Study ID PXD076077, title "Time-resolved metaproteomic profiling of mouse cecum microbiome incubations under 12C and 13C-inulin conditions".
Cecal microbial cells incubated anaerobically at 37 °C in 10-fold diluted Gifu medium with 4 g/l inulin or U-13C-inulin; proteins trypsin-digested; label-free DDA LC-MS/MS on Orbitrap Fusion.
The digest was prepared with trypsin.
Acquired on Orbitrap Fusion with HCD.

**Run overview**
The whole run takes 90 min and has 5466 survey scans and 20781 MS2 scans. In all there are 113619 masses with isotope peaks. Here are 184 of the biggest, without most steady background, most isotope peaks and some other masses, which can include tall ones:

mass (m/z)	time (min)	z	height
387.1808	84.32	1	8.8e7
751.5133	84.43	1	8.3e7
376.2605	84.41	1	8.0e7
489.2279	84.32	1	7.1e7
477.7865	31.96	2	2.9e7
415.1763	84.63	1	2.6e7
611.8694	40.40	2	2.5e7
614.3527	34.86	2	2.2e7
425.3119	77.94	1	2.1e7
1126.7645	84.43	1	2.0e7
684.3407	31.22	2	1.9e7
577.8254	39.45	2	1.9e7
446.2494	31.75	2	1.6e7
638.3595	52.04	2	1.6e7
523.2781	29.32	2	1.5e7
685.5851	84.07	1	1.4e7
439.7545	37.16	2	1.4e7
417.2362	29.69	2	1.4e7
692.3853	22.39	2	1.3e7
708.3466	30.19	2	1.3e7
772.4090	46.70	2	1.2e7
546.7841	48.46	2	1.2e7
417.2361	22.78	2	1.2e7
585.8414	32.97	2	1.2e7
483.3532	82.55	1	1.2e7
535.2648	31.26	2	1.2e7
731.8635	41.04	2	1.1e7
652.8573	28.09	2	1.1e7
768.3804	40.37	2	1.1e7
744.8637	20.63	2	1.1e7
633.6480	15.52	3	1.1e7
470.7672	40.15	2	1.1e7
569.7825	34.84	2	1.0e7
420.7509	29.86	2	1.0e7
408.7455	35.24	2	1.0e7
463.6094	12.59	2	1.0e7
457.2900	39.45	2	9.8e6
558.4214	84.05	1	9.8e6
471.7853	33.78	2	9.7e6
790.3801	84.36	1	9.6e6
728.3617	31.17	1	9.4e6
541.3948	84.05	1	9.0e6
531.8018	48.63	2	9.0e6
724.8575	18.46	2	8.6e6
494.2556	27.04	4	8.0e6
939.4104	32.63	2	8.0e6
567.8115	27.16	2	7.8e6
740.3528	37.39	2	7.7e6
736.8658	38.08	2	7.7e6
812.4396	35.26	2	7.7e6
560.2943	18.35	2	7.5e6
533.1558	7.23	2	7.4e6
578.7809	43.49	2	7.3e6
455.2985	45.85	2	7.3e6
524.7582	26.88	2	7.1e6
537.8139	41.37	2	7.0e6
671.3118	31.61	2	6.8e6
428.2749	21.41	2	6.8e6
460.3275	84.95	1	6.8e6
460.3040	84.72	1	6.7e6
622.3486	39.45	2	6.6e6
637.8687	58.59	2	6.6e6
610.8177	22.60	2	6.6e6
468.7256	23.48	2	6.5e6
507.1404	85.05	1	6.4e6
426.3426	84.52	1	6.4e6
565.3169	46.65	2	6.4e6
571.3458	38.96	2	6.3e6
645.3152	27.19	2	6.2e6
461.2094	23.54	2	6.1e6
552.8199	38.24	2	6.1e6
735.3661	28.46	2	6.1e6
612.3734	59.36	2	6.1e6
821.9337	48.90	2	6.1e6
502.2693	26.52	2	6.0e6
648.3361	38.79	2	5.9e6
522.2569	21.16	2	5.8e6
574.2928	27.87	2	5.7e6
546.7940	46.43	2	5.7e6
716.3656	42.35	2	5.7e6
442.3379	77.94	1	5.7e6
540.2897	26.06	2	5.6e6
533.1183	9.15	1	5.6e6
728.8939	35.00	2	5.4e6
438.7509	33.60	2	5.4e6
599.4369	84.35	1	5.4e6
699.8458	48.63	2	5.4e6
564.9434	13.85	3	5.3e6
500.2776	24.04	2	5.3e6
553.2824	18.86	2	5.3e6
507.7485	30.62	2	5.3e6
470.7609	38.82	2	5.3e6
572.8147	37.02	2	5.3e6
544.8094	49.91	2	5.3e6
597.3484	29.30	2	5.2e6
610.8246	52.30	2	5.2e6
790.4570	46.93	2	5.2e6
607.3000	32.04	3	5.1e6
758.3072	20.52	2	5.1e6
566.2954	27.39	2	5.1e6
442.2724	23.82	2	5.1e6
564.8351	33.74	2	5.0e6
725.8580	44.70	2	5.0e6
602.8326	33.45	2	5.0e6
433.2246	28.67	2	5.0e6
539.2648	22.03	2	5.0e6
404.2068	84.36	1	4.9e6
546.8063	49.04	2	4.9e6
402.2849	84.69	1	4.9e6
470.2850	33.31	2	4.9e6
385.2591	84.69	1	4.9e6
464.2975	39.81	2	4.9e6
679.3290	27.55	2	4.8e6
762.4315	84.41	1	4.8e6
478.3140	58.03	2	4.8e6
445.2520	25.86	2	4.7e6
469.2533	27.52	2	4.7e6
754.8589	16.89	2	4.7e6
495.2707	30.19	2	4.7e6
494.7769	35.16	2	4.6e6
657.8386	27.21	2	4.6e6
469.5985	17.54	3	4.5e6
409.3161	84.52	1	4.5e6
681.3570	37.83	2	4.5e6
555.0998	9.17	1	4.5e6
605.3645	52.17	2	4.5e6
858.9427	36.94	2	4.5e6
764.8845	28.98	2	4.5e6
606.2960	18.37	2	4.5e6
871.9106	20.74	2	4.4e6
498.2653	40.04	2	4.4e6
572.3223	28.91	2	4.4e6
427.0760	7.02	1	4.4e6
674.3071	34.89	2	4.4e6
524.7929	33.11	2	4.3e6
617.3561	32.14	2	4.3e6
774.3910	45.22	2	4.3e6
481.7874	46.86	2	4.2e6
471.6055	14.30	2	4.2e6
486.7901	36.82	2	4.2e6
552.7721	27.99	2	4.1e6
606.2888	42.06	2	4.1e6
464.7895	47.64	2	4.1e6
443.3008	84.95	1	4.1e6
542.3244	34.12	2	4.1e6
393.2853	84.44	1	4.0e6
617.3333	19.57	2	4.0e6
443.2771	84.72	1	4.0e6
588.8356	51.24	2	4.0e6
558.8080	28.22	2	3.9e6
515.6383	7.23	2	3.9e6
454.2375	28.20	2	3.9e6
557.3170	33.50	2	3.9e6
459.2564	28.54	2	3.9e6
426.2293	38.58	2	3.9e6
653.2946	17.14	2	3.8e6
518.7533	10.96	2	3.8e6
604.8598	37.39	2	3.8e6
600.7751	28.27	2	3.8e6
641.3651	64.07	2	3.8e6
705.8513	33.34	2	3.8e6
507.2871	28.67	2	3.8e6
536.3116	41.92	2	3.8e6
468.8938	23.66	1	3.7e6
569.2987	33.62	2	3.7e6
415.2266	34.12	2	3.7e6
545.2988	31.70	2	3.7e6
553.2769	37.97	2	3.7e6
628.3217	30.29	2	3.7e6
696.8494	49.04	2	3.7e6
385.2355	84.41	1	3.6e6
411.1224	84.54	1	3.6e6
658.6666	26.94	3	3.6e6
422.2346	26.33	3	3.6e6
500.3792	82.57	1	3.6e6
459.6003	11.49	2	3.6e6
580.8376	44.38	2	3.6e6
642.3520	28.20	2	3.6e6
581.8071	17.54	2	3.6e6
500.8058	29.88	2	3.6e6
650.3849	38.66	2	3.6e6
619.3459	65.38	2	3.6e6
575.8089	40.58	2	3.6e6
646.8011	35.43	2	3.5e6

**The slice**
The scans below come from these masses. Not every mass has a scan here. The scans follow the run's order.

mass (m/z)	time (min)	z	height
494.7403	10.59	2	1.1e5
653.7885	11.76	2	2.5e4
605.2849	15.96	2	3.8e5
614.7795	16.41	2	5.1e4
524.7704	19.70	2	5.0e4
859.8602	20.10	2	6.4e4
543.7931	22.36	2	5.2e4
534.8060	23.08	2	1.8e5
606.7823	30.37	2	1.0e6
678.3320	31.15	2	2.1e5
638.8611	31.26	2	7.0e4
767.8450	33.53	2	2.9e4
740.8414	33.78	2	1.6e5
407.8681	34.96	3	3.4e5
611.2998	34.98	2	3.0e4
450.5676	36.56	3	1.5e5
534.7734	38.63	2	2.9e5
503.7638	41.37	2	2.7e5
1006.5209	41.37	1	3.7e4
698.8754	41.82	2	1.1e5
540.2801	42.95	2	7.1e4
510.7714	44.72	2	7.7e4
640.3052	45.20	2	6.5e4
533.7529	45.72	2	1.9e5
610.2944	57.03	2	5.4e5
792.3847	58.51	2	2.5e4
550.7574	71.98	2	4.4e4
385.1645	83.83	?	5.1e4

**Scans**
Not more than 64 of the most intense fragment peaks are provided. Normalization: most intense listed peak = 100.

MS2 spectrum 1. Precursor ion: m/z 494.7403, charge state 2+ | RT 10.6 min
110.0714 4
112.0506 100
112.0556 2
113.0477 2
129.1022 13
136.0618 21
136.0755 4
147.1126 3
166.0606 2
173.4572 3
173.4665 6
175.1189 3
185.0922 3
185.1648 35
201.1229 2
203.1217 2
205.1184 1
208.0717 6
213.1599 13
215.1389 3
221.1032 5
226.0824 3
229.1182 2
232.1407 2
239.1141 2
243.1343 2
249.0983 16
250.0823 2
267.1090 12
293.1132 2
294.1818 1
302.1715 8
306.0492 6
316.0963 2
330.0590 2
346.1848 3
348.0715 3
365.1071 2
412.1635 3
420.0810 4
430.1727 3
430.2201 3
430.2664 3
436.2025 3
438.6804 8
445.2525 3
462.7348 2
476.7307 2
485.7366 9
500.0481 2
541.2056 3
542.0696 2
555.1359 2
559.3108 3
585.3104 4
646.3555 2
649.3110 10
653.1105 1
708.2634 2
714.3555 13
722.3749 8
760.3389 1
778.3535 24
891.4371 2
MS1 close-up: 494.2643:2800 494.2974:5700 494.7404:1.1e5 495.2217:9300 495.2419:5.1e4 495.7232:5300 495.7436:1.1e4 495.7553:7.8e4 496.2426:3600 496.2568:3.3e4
Putative IDs:
- EHYEKPSV: 99%
Peak labels: 110.0714 -> imm(H), 136.0755 -> imm(Y), 205.1184 -> y2, 239.1141 -> a2, 249.0983 -> b2-H2O, 267.1090 -> b2, 302.1715 -> y3, 412.1635 -> b3-H2O, 430.1727 -> b3, 430.2201 -> y7++, 430.2664 -> y4, 436.2025 -> b7++, 485.7366 -> precursor-H2O++, 541.2056 -> b4-H2O, 559.3108 -> y5, 722.3749 -> y6

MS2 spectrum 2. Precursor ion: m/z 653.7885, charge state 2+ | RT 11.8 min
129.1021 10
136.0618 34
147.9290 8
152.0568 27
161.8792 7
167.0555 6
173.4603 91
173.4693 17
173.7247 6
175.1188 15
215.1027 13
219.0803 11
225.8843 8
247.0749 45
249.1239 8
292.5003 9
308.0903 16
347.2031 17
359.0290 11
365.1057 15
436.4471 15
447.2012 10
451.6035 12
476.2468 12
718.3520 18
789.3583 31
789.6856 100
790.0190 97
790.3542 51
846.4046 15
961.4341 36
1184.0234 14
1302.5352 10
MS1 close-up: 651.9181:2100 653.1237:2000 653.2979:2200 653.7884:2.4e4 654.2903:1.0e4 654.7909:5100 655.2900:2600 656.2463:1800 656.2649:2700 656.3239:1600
Putative IDs:
- MDVDQNQETAR: 99%
Peak labels: 175.1188 -> y1, 219.0803 -> a2, 247.0749 -> b2, 347.2031 -> y3, 476.2468 -> y4, 718.3520 -> y6, 846.4046 -> y7, 961.4341 -> y8

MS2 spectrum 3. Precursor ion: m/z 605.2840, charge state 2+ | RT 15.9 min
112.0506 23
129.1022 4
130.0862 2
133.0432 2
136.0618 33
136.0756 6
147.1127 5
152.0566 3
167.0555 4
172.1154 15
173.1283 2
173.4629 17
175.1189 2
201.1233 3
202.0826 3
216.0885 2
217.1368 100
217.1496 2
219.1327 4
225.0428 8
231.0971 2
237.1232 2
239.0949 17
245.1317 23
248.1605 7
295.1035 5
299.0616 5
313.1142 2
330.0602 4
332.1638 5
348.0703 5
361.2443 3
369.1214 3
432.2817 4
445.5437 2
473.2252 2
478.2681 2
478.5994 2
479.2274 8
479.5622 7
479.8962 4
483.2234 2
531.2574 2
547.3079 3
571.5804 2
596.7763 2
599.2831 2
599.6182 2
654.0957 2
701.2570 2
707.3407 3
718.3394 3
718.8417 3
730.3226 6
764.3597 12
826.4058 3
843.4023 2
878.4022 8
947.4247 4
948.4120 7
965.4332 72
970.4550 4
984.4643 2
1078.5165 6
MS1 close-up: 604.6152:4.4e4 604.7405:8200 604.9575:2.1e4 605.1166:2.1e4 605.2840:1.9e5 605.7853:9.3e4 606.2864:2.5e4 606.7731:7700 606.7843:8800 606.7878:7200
Putative IDs:
- MISNGC(+57.02)DAITK: 99%
Peak labels: 129.1022 -> y1-H2O, 130.0862 -> y1-NH3, 133.0432 -> imm(C(cam)), 147.1127 -> y1, 173.1283 -> internal IS-CO, 201.1233 -> internal IS, 202.0826 -> internal SN, 217.1368 -> a2, 245.1317 -> b2, 248.1605 -> y2, 332.1638 -> b3, 361.2443 -> y3, 432.2817 -> y4, 483.2234 -> y9++, 547.3079 -> y5, 707.3407 -> y6, 764.3597 -> y7, 878.4022 -> y8, 947.4247 -> y9-H2O, 948.4120 -> y9-NH3, 965.4332 -> y9, 1078.5165 -> y10

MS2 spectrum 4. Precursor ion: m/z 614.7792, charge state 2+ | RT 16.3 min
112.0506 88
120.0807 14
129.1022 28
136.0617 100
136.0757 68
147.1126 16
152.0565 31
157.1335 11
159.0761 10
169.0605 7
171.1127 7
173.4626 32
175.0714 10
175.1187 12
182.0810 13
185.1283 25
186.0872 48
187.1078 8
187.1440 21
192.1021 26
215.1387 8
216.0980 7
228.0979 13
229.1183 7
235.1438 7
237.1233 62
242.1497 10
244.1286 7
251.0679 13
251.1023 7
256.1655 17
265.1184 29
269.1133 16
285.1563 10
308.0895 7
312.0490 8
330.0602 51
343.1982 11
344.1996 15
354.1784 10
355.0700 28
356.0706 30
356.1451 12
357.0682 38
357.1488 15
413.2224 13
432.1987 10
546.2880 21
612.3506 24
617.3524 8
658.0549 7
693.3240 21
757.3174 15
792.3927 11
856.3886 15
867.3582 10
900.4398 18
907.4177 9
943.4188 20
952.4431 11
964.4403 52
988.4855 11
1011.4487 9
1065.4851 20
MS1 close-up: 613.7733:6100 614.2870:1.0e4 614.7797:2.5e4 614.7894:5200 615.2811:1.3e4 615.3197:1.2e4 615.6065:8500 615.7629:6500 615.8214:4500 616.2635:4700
Putative IDs:
- YTGDVM(+15.99)GDLNK: 99%
Peak labels: 129.1022 -> y1-H2O, 136.0757 -> imm(Y), 147.1126 -> y1, 237.1233 -> a2, 244.1286 -> y2-NH3, 265.1184 -> b2, 546.2880 -> y5, 693.3240 -> y6, 792.3927 -> y7, 900.4398 -> y9-CH4SO, 907.4177 -> y8, 964.4403 -> y9, 1065.4851 -> y10

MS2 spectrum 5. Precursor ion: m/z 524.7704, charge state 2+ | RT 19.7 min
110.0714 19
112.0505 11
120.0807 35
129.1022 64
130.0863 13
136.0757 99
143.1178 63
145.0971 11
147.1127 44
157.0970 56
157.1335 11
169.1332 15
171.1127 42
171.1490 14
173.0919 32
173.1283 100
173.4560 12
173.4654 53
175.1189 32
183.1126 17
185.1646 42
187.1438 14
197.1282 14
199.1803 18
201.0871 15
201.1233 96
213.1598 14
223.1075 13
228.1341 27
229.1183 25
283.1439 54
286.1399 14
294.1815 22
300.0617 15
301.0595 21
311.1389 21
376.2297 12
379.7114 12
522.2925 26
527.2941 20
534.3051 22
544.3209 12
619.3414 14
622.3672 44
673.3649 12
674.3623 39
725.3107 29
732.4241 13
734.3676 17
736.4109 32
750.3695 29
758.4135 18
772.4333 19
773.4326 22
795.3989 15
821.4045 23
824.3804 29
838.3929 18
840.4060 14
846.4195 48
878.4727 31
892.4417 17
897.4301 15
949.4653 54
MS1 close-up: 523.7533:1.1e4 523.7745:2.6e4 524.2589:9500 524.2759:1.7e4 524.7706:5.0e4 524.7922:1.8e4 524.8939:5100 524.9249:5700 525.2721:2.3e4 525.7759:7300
Putative IDs:
- VGAATEIEMK: 99%
Peak labels: 129.1022 -> a2, 130.0863 -> y1-NH3, 147.1127 -> y1, 157.0970 -> b2, 228.1341 -> b3, 750.3695 -> y6, 821.4045 -> y7, 892.4417 -> y8, 949.4653 -> y9

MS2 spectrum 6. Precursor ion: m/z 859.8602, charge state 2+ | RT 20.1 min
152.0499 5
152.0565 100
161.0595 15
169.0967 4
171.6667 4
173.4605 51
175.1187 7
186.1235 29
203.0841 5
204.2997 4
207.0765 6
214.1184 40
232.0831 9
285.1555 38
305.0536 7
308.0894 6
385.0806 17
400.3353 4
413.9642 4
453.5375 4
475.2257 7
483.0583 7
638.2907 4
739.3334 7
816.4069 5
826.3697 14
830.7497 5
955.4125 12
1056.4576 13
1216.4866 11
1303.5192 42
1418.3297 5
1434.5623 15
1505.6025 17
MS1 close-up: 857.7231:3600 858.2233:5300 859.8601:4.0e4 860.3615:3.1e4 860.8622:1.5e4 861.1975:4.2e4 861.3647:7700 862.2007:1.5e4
Putative IDs:
- NVAMSC(+57.02)TESTYGNER: 99%
Peak labels: 175.1187 -> y1, 186.1235 -> a2, 203.0841 -> internal AM, 214.1184 -> b2, 285.1555 -> b3, 475.2257 -> y4, 638.2907 -> y5, 739.3334 -> y6, 826.3697 -> y7, 955.4125 -> y8, 1056.4576 -> y9, 1216.4866 -> y10, 1303.5192 -> y11, 1434.5623 -> y12, 1505.6025 -> y13

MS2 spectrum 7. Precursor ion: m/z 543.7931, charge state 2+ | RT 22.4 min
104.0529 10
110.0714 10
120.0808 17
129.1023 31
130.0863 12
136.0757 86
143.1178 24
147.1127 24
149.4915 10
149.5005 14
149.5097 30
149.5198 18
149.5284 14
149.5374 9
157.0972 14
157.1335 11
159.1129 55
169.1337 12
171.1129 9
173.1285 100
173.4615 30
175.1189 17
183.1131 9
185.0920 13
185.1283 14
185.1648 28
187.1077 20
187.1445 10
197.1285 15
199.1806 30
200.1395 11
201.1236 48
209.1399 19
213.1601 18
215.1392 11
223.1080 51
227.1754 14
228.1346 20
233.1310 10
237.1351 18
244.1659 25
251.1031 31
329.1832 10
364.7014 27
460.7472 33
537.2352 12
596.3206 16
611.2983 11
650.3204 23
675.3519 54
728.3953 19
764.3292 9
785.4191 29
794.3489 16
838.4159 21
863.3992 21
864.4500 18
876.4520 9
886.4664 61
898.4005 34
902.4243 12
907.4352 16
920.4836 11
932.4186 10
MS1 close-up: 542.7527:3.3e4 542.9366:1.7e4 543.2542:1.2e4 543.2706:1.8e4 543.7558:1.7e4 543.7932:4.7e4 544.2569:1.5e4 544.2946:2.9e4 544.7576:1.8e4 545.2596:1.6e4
Putative IDs:
- SITGPVEEVR: 90%
Peak labels: 173.1285 -> a2, 175.1189 -> y1, 183.1131 -> b2-H2O, 201.1236 -> b2, 364.7014 -> y6++, 728.3953 -> y6, 785.4191 -> y7, 886.4664 -> y8

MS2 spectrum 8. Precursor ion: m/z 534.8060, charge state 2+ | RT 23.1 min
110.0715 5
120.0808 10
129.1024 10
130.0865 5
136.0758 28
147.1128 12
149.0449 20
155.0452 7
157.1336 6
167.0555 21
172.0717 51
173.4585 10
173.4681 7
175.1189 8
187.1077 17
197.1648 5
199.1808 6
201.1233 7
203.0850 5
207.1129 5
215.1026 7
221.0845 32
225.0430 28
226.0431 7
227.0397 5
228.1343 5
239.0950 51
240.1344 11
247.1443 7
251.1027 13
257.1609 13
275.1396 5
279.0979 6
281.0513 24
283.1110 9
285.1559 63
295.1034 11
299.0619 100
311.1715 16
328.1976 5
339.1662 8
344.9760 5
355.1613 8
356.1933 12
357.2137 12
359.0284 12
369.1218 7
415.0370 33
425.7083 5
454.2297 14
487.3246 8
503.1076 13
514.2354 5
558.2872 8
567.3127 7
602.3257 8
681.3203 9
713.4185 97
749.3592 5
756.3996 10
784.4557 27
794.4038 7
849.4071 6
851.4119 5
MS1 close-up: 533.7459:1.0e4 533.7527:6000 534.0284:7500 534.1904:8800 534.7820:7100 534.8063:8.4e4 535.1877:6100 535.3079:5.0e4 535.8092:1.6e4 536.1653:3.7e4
Putative IDs:
- GNLAPEGAVIK: 99%
Peak labels: 129.1024 -> y1-H2O, 130.0865 -> y1-NH3, 147.1128 -> y1, 155.0452 -> b2-NH3, 172.0717 -> b2, 228.1343 -> internal GAV, 257.1609 -> a3, 285.1559 -> b3, 328.1976 -> a4, 339.1662 -> b4-NH3, 355.1613 -> internal APEG, 356.1933 -> b4, 357.2137 -> y7++, 454.2297 -> internal PEGAV, 487.3246 -> y5, 567.3127 -> internal PEGAVI, 713.4185 -> y7, 784.4557 -> y8

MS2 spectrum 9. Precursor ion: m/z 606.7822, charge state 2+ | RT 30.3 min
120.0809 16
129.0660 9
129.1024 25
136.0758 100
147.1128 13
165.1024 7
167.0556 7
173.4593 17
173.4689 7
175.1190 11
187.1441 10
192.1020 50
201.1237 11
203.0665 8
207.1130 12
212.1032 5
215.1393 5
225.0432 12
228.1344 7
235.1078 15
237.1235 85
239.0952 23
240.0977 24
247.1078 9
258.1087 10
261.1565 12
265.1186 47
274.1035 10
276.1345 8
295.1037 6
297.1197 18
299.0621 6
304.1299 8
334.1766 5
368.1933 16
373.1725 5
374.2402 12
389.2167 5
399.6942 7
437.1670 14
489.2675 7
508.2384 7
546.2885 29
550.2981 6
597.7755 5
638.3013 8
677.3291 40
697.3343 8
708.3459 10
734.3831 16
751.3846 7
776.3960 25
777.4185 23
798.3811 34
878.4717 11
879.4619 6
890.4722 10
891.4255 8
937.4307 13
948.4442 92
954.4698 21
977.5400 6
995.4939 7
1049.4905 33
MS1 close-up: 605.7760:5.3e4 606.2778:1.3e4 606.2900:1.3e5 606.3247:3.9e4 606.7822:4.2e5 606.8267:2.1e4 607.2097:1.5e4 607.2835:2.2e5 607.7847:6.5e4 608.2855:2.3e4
Relative to scan 4, the neutral mass is about 15.99 Da lighter. Shared peaks include scan 4's b2, y1 and y5. Moved by the same mass: that scan's y6 to 677.3291, y7 to 776.3960, y8 to 891.4255, y9 to 948.4442, y10 to 1049.4905.
Putative IDs:
- YTGDVMGDLNK: 99%
Peak labels: 129.1024 -> y1-H2O, 136.0758 -> imm(Y), 147.1128 -> y1, 228.1344 -> internal LN, 237.1235 -> a2, 247.1078 -> b2-H2O, 261.1565 -> y2, 265.1186 -> b2, 274.1035 -> internal TGD, 304.1299 -> b3-H2O, 373.1725 -> internal TGDV, 374.2402 -> y3, 437.1670 -> b4, 489.2675 -> y4, 546.2885 -> y5, 597.7755 -> precursor-H2O++, 677.3291 -> y6, 776.3960 -> y7, 891.4255 -> y8, 948.4442 -> y9, 1049.4905 -> y10

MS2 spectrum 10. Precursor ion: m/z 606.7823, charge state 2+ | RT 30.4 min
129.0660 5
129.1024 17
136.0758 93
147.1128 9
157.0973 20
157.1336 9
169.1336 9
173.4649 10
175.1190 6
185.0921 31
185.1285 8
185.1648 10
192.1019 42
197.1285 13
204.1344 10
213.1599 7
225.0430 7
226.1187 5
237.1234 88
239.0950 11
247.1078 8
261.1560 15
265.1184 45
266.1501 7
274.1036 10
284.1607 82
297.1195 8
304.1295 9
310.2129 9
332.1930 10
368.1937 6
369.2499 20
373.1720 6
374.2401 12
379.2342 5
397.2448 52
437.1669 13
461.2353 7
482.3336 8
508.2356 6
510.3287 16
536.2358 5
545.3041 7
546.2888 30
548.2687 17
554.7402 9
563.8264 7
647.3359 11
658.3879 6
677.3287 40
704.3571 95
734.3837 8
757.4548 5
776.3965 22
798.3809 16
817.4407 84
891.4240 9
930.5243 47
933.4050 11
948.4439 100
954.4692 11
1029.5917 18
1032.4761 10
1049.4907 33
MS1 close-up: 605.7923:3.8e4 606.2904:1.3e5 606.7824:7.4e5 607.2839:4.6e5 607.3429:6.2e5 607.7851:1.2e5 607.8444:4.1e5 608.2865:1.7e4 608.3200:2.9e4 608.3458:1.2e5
Same precursor as scan 9 and at about the same time. Recurring here: scan 9's y2, y3, y5, y6, y7, y8, y9 and y10.
Putative IDs:
- YTGDVMGDLNK: 99%
Peak labels: 129.1024 -> y1-H2O, 136.0758 -> imm(Y), 147.1128 -> y1, 237.1234 -> a2, 247.1078 -> b2-H2O, 261.1560 -> y2, 265.1184 -> b2, 274.1036 -> internal TGD, 304.1295 -> b3-H2O, 373.1720 -> internal TGDV, 374.2401 -> y3, 437.1669 -> b4, 536.2358 -> b5, 546.2888 -> y5, 677.3287 -> y6, 776.3965 -> y7, 891.4240 -> y8, 948.4439 -> y9, 1032.4761 -> y10-NH3, 1049.4907 -> y10

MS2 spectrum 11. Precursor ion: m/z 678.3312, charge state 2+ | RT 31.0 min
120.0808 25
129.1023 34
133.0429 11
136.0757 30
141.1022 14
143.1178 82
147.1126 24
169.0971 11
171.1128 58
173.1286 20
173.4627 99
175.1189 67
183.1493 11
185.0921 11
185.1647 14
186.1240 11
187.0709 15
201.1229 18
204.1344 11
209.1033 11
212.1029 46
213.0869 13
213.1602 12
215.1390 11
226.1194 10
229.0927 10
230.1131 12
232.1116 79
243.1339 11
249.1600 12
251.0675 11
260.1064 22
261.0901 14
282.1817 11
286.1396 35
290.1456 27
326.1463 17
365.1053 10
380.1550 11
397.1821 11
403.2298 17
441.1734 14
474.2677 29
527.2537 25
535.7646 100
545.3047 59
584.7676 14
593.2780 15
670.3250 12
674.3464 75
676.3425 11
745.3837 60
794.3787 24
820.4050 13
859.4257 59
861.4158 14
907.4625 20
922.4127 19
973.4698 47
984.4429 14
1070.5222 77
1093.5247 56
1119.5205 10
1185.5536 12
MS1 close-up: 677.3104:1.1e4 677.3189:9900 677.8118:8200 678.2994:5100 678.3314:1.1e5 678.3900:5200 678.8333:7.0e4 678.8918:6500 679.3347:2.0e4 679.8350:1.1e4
Putative IDs:
- GLDPNNAQ(+0.98)AAIDR: 99%
Peak labels: 143.1178 -> a2, 171.1128 -> b2, 175.1189 -> y1, 185.0921 -> internal DP-CO, 212.1029 -> internal PN, 213.0869 -> internal DP, 229.0927 -> internal NN, 286.1396 -> b3, 290.1456 -> y2, 326.1463 -> internal PNN, 397.1821 -> internal PNNA, 403.2298 -> y3, 441.1734 -> internal DPNN, 474.2677 -> y4, 527.2537 -> y10-NH3++, 535.7646 -> y10++, 545.3047 -> y5, 584.7676 -> y11-NH3++, 593.2780 -> y11++, 674.3464 -> y6, 745.3837 -> y7, 859.4257 -> y8, 973.4698 -> y9, 1070.5222 -> y10, 1185.5536 -> y11

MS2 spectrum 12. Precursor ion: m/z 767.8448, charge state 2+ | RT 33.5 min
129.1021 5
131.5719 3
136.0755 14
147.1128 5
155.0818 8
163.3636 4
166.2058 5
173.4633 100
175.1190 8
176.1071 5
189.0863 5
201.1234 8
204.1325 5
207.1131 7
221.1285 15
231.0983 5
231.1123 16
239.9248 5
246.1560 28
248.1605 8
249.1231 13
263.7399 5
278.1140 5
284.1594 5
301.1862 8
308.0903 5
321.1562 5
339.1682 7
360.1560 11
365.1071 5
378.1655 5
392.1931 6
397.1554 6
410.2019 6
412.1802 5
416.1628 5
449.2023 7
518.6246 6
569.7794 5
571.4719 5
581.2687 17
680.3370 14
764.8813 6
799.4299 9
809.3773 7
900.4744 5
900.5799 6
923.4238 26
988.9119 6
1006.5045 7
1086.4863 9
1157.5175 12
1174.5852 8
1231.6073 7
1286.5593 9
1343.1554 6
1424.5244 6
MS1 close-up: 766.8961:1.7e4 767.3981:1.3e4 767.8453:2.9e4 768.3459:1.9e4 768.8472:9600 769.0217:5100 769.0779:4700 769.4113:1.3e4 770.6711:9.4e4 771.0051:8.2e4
Putative IDs:
- FTEAYNEVGYDAR: 99%
Peak labels: 136.0755 -> imm(Y), 175.1190 -> y1, 221.1285 -> a2, 231.1123 -> b2-H2O, 246.1560 -> y2, 249.1231 -> b2, 360.1560 -> b3-H2O, 378.1655 -> b3, 449.2023 -> b4, 581.2687 -> y5, 680.3370 -> y6, 809.3773 -> y7, 923.4238 -> y8, 1086.4863 -> y9, 1157.5175 -> y10, 1286.5593 -> y11

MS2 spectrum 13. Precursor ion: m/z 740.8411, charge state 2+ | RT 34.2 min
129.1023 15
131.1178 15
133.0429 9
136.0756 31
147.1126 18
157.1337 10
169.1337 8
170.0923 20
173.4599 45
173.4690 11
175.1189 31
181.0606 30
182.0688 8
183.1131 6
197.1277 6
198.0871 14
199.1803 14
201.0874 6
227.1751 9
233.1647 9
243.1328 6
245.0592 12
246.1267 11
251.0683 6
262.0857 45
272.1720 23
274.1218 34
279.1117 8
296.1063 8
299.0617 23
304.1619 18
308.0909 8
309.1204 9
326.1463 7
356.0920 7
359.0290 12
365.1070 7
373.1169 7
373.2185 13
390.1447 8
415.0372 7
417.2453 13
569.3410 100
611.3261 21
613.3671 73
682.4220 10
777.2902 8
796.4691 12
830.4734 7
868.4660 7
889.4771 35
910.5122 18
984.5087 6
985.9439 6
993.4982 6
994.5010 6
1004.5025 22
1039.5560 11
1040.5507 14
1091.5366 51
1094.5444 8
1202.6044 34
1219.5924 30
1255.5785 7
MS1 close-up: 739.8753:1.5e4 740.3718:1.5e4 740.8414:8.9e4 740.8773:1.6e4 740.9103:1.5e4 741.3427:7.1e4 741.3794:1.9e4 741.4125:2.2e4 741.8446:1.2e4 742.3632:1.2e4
Putative IDs: unidentified

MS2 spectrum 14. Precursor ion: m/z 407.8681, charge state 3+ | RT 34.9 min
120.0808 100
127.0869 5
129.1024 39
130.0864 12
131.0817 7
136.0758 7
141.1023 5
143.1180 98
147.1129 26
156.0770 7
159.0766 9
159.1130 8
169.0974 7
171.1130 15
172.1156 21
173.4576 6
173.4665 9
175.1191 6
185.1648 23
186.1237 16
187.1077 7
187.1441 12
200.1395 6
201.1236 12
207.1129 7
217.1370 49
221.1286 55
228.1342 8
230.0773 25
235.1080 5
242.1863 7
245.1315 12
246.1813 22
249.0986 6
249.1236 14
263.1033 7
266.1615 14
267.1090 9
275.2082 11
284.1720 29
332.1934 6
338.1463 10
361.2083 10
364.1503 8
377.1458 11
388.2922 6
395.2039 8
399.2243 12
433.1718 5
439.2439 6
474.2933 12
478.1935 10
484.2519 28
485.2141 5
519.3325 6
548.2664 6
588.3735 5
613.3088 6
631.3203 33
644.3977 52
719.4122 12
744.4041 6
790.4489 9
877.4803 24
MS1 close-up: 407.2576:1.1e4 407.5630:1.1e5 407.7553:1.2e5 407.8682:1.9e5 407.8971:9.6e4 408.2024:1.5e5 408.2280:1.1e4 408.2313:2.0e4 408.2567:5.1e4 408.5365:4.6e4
Putative IDs:
- TFDNIFAEHK: 99%
Peak labels: 120.0808 -> imm(F), 129.1024 -> y1-H2O, 130.0864 -> y1-NH3, 147.1129 -> y1, 207.1129 -> y3++, 221.1286 -> a2, 249.1236 -> b2, 266.1615 -> y2-H2O, 284.1720 -> y2, 338.1463 -> internal AEH, 364.1503 -> b3, 377.1458 -> internal FDN, 395.2039 -> y3-H2O, 478.1935 -> b4, 484.2519 -> y4, 485.2141 -> internal FAEH, 613.3088 -> y5-H2O, 631.3203 -> y5, 744.4041 -> y6

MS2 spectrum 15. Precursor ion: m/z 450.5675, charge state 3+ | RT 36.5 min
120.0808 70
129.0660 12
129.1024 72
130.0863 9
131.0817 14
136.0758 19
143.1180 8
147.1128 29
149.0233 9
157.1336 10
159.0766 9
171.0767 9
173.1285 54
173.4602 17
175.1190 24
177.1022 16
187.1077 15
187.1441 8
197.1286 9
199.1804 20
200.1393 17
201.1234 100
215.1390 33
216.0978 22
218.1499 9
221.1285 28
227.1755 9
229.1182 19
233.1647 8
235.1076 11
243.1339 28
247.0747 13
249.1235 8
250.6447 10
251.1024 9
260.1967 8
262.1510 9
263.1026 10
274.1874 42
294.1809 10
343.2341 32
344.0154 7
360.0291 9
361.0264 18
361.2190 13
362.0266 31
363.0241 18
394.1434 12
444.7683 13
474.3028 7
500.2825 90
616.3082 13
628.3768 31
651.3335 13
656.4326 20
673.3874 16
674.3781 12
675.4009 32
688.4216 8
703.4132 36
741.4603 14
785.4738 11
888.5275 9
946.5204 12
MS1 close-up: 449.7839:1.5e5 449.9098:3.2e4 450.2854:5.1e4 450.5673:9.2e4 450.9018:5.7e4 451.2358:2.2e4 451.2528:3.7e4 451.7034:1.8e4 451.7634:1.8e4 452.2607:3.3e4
Putative IDs:
- TNMDFLKPEVR: 99%
Peak labels: 120.0808 -> imm(F), 175.1190 -> y1, 216.0978 -> b2, 250.6447 -> y4++, 274.1874 -> y2, 394.1434 -> internal MDF, 444.7683 -> y7++, 500.2825 -> y4, 616.3082 -> y10-NH3++, 628.3768 -> y5, 741.4603 -> y6, 888.5275 -> y7

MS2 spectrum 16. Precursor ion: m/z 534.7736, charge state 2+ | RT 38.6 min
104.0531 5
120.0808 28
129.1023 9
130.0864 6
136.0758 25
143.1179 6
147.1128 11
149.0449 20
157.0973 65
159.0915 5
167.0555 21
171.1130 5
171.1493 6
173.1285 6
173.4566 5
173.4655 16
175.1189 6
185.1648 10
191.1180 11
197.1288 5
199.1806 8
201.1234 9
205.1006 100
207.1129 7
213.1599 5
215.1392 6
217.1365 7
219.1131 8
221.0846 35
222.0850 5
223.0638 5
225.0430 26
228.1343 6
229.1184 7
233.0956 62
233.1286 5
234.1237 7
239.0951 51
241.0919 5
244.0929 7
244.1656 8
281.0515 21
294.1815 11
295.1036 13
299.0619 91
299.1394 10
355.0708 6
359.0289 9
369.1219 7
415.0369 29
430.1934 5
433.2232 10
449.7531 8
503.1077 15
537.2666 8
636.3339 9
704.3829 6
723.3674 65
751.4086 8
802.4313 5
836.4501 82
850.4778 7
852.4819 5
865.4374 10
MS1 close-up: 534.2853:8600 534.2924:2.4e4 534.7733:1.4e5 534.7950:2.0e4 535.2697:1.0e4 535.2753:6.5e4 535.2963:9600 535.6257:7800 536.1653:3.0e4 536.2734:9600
Putative IDs:
- TMISVNEFK: 99%
Peak labels: 104.0531 -> imm(M), 120.0808 -> imm(F), 129.1023 -> y1-H2O, 130.0864 -> y1-NH3, 147.1128 -> y1, 205.1006 -> a2, 233.0956 -> b2, 294.1815 -> y2, 430.1934 -> internal SVNE, 537.2666 -> y4, 636.3339 -> y5, 723.3674 -> y6, 836.4501 -> y7

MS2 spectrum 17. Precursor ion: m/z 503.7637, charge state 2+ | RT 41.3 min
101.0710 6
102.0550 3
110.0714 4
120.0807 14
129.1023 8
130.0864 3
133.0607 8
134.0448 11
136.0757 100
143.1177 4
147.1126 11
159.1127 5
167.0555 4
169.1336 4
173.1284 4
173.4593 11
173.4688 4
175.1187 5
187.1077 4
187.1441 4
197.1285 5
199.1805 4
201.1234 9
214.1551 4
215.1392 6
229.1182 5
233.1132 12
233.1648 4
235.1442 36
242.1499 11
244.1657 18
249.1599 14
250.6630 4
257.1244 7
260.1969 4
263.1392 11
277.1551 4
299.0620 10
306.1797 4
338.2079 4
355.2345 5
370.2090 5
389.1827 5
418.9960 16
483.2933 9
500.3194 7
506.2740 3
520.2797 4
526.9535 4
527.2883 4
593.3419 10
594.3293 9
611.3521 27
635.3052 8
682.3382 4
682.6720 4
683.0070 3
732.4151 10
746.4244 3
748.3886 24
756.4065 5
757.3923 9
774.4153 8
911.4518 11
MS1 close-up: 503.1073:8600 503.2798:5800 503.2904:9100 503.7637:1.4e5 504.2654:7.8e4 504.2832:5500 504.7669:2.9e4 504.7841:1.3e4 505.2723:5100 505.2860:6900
Putative IDs:
- QILQQYVD: 99%
Peak labels: 101.0710 -> a1, 134.0448 -> y1, 136.0757 -> imm(Y), 214.1551 -> a2, 233.1132 -> y2, 242.1499 -> b2, 338.2079 -> b3-NH3, 355.2345 -> b3, 370.2090 -> internal LQQ, 483.2933 -> b4, 593.3419 -> b5-H2O, 594.3293 -> b5-NH3, 611.3521 -> b5, 746.4244 -> a6, 756.4065 -> b6-H2O, 757.3923 -> b6-NH3, 774.4153 -> b6

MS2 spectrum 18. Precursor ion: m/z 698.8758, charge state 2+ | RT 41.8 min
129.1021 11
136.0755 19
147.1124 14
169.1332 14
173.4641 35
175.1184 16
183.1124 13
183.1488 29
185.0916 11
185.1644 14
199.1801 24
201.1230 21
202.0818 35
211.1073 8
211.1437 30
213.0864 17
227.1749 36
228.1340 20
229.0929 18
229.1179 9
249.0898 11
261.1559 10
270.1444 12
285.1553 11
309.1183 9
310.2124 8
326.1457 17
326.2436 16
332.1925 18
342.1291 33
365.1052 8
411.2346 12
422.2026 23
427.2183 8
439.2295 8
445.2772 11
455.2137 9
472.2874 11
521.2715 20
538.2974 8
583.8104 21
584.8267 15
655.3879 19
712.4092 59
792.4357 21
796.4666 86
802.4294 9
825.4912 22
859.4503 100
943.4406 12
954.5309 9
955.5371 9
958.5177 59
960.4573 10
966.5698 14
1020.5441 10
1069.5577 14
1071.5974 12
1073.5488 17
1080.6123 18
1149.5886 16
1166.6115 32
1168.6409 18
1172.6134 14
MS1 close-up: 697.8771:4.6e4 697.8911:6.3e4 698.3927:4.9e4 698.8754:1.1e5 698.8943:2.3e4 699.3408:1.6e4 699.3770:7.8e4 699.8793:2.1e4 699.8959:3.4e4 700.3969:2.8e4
Putative IDs:
- GGNPLVGEVEIGGAK: 99%
Peak labels: 129.1021 -> y1-H2O, 147.1124 -> y1, 201.1230 -> y2-NH3, 228.1340 -> internal IGG, 229.0929 -> b3, 309.1183 -> b4-NH3, 310.2124 -> internal PLV, 326.1457 -> b4, 332.1925 -> y4, 411.2346 -> a5, 422.2026 -> b5-NH3, 439.2295 -> b5, 445.2772 -> y5, 521.2715 -> b6-NH3, 538.2974 -> b6, 584.8267 -> y12++, 802.4294 -> y8, 859.4503 -> y9, 958.5177 -> y10, 1071.5974 -> y11

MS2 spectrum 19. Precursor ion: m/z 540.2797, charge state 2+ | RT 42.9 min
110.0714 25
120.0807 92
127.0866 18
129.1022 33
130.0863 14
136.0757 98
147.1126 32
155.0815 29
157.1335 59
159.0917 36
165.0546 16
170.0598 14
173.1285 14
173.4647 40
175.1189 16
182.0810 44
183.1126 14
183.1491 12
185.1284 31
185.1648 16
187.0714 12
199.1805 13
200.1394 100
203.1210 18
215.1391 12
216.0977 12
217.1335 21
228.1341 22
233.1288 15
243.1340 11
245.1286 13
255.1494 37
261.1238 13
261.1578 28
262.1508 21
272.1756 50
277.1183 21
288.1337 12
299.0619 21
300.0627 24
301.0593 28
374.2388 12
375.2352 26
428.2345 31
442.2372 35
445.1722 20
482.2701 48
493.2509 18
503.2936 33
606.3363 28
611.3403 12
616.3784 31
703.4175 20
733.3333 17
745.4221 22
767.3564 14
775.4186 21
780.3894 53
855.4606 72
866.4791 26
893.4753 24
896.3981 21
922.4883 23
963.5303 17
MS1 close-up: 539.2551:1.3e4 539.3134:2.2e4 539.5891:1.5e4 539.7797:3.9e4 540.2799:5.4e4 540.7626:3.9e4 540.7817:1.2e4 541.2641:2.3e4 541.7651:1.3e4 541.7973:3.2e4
Putative IDs:
- WLDAGYLNK: 85%
- EGFELQLSR picked at isotope +1: 5%
The evidence is split between these peptides.
Peak labels (top candidate): 129.1022 -> y1-H2O, 130.0863 -> y1-NH3, 136.0757 -> imm(Y), 147.1126 -> y1, 159.0917 -> imm(W), 261.1578 -> y2, 272.1756 -> a2, 374.2388 -> y3, 780.3894 -> y7, 893.4753 -> y8

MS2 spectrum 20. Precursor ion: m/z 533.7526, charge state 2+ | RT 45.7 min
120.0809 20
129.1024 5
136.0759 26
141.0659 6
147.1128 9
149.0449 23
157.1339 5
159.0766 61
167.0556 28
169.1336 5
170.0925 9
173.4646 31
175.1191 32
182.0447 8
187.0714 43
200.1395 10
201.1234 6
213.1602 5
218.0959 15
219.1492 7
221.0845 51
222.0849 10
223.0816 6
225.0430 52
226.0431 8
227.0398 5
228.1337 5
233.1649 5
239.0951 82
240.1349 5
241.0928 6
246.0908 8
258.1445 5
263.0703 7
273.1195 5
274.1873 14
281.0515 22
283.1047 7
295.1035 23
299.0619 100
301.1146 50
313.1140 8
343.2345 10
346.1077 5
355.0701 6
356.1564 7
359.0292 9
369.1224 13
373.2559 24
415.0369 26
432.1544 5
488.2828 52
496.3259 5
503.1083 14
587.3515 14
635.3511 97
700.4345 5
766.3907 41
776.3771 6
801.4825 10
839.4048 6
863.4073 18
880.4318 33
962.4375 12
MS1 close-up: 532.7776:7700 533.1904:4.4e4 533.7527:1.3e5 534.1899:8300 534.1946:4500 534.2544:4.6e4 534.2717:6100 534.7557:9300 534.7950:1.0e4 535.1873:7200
Putative IDs:
- DANMFDVVR: 99%
Peak labels: 120.0809 -> imm(F), 159.0766 -> a2, 175.1191 -> y1, 187.0714 -> b2, 273.1195 -> a3, 274.1873 -> y2, 283.1047 -> b3-H2O, 301.1146 -> b3, 373.2559 -> y3, 432.1544 -> b4, 488.2828 -> y4, 635.3511 -> y5, 766.3907 -> y6, 863.4073 -> y7-NH3, 880.4318 -> y7

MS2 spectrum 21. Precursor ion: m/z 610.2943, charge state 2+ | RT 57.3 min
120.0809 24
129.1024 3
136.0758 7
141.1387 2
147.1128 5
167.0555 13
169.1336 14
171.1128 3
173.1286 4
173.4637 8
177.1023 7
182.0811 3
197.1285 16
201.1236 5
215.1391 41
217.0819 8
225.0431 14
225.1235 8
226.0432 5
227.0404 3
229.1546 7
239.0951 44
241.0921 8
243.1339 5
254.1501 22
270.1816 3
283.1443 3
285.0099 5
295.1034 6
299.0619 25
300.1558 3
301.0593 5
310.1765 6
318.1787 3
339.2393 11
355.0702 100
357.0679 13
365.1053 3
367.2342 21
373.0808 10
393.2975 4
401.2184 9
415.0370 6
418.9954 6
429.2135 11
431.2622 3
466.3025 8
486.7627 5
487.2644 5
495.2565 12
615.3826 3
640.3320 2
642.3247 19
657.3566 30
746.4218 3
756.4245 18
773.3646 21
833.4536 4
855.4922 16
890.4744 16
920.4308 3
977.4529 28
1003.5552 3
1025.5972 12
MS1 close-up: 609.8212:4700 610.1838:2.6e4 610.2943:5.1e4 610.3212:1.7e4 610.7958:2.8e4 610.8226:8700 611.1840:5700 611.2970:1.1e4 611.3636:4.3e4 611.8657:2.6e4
Putative IDs:
- EIGFMFGQYK: 99%
Peak labels: 120.0809 -> imm(F), 129.1024 -> y1-H2O, 136.0758 -> imm(Y), 147.1128 -> y1, 215.1391 -> a2, 225.1235 -> b2-H2O, 243.1339 -> b2, 300.1558 -> b3, 310.1765 -> y2, 318.1787 -> internal IGF, 429.2135 -> b4-H2O, 495.2565 -> y4, 642.3247 -> y5, 773.3646 -> y6, 920.4308 -> y7, 977.4529 -> y8

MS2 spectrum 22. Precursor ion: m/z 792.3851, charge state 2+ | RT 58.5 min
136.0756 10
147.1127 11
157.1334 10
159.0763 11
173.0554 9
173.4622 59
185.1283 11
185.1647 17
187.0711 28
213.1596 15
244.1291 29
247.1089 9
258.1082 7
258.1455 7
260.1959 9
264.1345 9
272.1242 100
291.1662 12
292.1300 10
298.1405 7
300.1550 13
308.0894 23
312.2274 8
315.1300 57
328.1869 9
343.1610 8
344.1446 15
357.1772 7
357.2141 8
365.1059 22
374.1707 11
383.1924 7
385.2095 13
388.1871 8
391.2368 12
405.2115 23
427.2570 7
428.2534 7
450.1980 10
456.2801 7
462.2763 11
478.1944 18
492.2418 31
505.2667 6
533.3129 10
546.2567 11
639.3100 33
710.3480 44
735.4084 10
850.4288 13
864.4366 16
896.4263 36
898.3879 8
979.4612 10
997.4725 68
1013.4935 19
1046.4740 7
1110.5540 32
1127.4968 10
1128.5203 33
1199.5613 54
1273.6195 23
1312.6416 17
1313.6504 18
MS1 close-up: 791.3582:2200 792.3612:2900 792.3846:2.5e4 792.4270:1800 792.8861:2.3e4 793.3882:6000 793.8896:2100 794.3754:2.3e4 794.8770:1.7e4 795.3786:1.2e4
Putative IDs:
- DGVIADYDTTAAMLK: 99%
Peak labels: 136.0756 -> imm(Y), 147.1127 -> y1, 173.0554 -> b2, 244.1291 -> a3, 260.1959 -> y2, 272.1242 -> b3, 300.1550 -> internal IAD, 357.2141 -> a4, 385.2095 -> b4, 391.2368 -> y3, 462.2763 -> y4, 533.3129 -> y5, 735.4084 -> y7, 850.4288 -> y8, 1013.4935 -> y9, 1128.5203 -> y10, 1199.5613 -> y11, 1312.6416 -> y12, 1313.6504 -> y12 iso1

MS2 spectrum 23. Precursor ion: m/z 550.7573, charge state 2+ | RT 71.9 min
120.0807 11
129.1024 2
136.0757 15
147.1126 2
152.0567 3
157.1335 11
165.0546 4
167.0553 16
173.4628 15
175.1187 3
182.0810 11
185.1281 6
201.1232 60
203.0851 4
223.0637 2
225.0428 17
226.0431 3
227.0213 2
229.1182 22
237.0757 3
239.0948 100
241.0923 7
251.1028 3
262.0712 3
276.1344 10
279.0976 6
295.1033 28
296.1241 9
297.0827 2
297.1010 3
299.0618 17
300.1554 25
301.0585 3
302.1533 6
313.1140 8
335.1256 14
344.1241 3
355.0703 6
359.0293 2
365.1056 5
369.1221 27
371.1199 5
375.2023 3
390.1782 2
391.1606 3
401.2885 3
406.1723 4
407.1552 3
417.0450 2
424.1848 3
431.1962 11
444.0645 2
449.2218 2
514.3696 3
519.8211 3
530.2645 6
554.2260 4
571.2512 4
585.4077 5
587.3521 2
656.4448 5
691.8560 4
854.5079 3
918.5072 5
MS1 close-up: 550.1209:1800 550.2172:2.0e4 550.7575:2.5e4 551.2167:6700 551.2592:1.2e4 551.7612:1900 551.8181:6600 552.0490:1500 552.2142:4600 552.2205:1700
Putative IDs:
- DIAMVFQNY: 99%
Peak labels: 120.0807 -> imm(F), 136.0757 -> imm(Y), 182.0810 -> y1, 201.1232 -> a2, 229.1182 -> b2, 279.0976 -> y2-NH3, 296.1241 -> y2, 300.1554 -> b3, 302.1533 -> internal AMV, 375.2023 -> internal VFQ, 390.1782 -> internal FQN, 406.1723 -> y3-H2O, 407.1552 -> y3-NH3, 424.1848 -> y3, 431.1962 -> b4, 449.2218 -> internal AMVF, 530.2645 -> b5, 554.2260 -> y4-NH3, 571.2512 -> y4

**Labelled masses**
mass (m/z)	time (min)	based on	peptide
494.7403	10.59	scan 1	EHYEKPSV
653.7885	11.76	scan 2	MDVDQNQETAR
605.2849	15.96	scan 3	MISNGC(+57.02)DAITK
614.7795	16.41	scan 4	YTGDVM(+15.99)GDLNK
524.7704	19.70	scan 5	VGAATEIEMK
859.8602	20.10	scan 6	NVAMSC(+57.02)TESTYGNER
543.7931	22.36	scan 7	SITGPVEEVR
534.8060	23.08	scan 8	GNLAPEGAVIK
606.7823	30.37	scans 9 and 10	YTGDVMGDLNK
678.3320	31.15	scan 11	GLDPNNAQ(+0.98)AAIDR
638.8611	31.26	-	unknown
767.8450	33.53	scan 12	FTEAYNEVGYDAR
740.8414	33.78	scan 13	unknown
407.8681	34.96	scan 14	TFDNIFAEHK
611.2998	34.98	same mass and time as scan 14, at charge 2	TFDNIFAEHK
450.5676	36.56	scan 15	TNMDFLKPEVR
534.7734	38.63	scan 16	TMISVNEFK
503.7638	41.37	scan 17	QILQQYVD
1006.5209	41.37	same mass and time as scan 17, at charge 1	QILQQYVD
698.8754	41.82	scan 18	GGNPLVGEVEIGGAK
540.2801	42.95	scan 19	WLDAGYLNK
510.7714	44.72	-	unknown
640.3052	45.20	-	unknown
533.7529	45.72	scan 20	DANMFDVVR
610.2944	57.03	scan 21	EIGFMFGQYK
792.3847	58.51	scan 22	DGVIADYDTTAAMLK
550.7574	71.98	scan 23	DIAMVFQNY
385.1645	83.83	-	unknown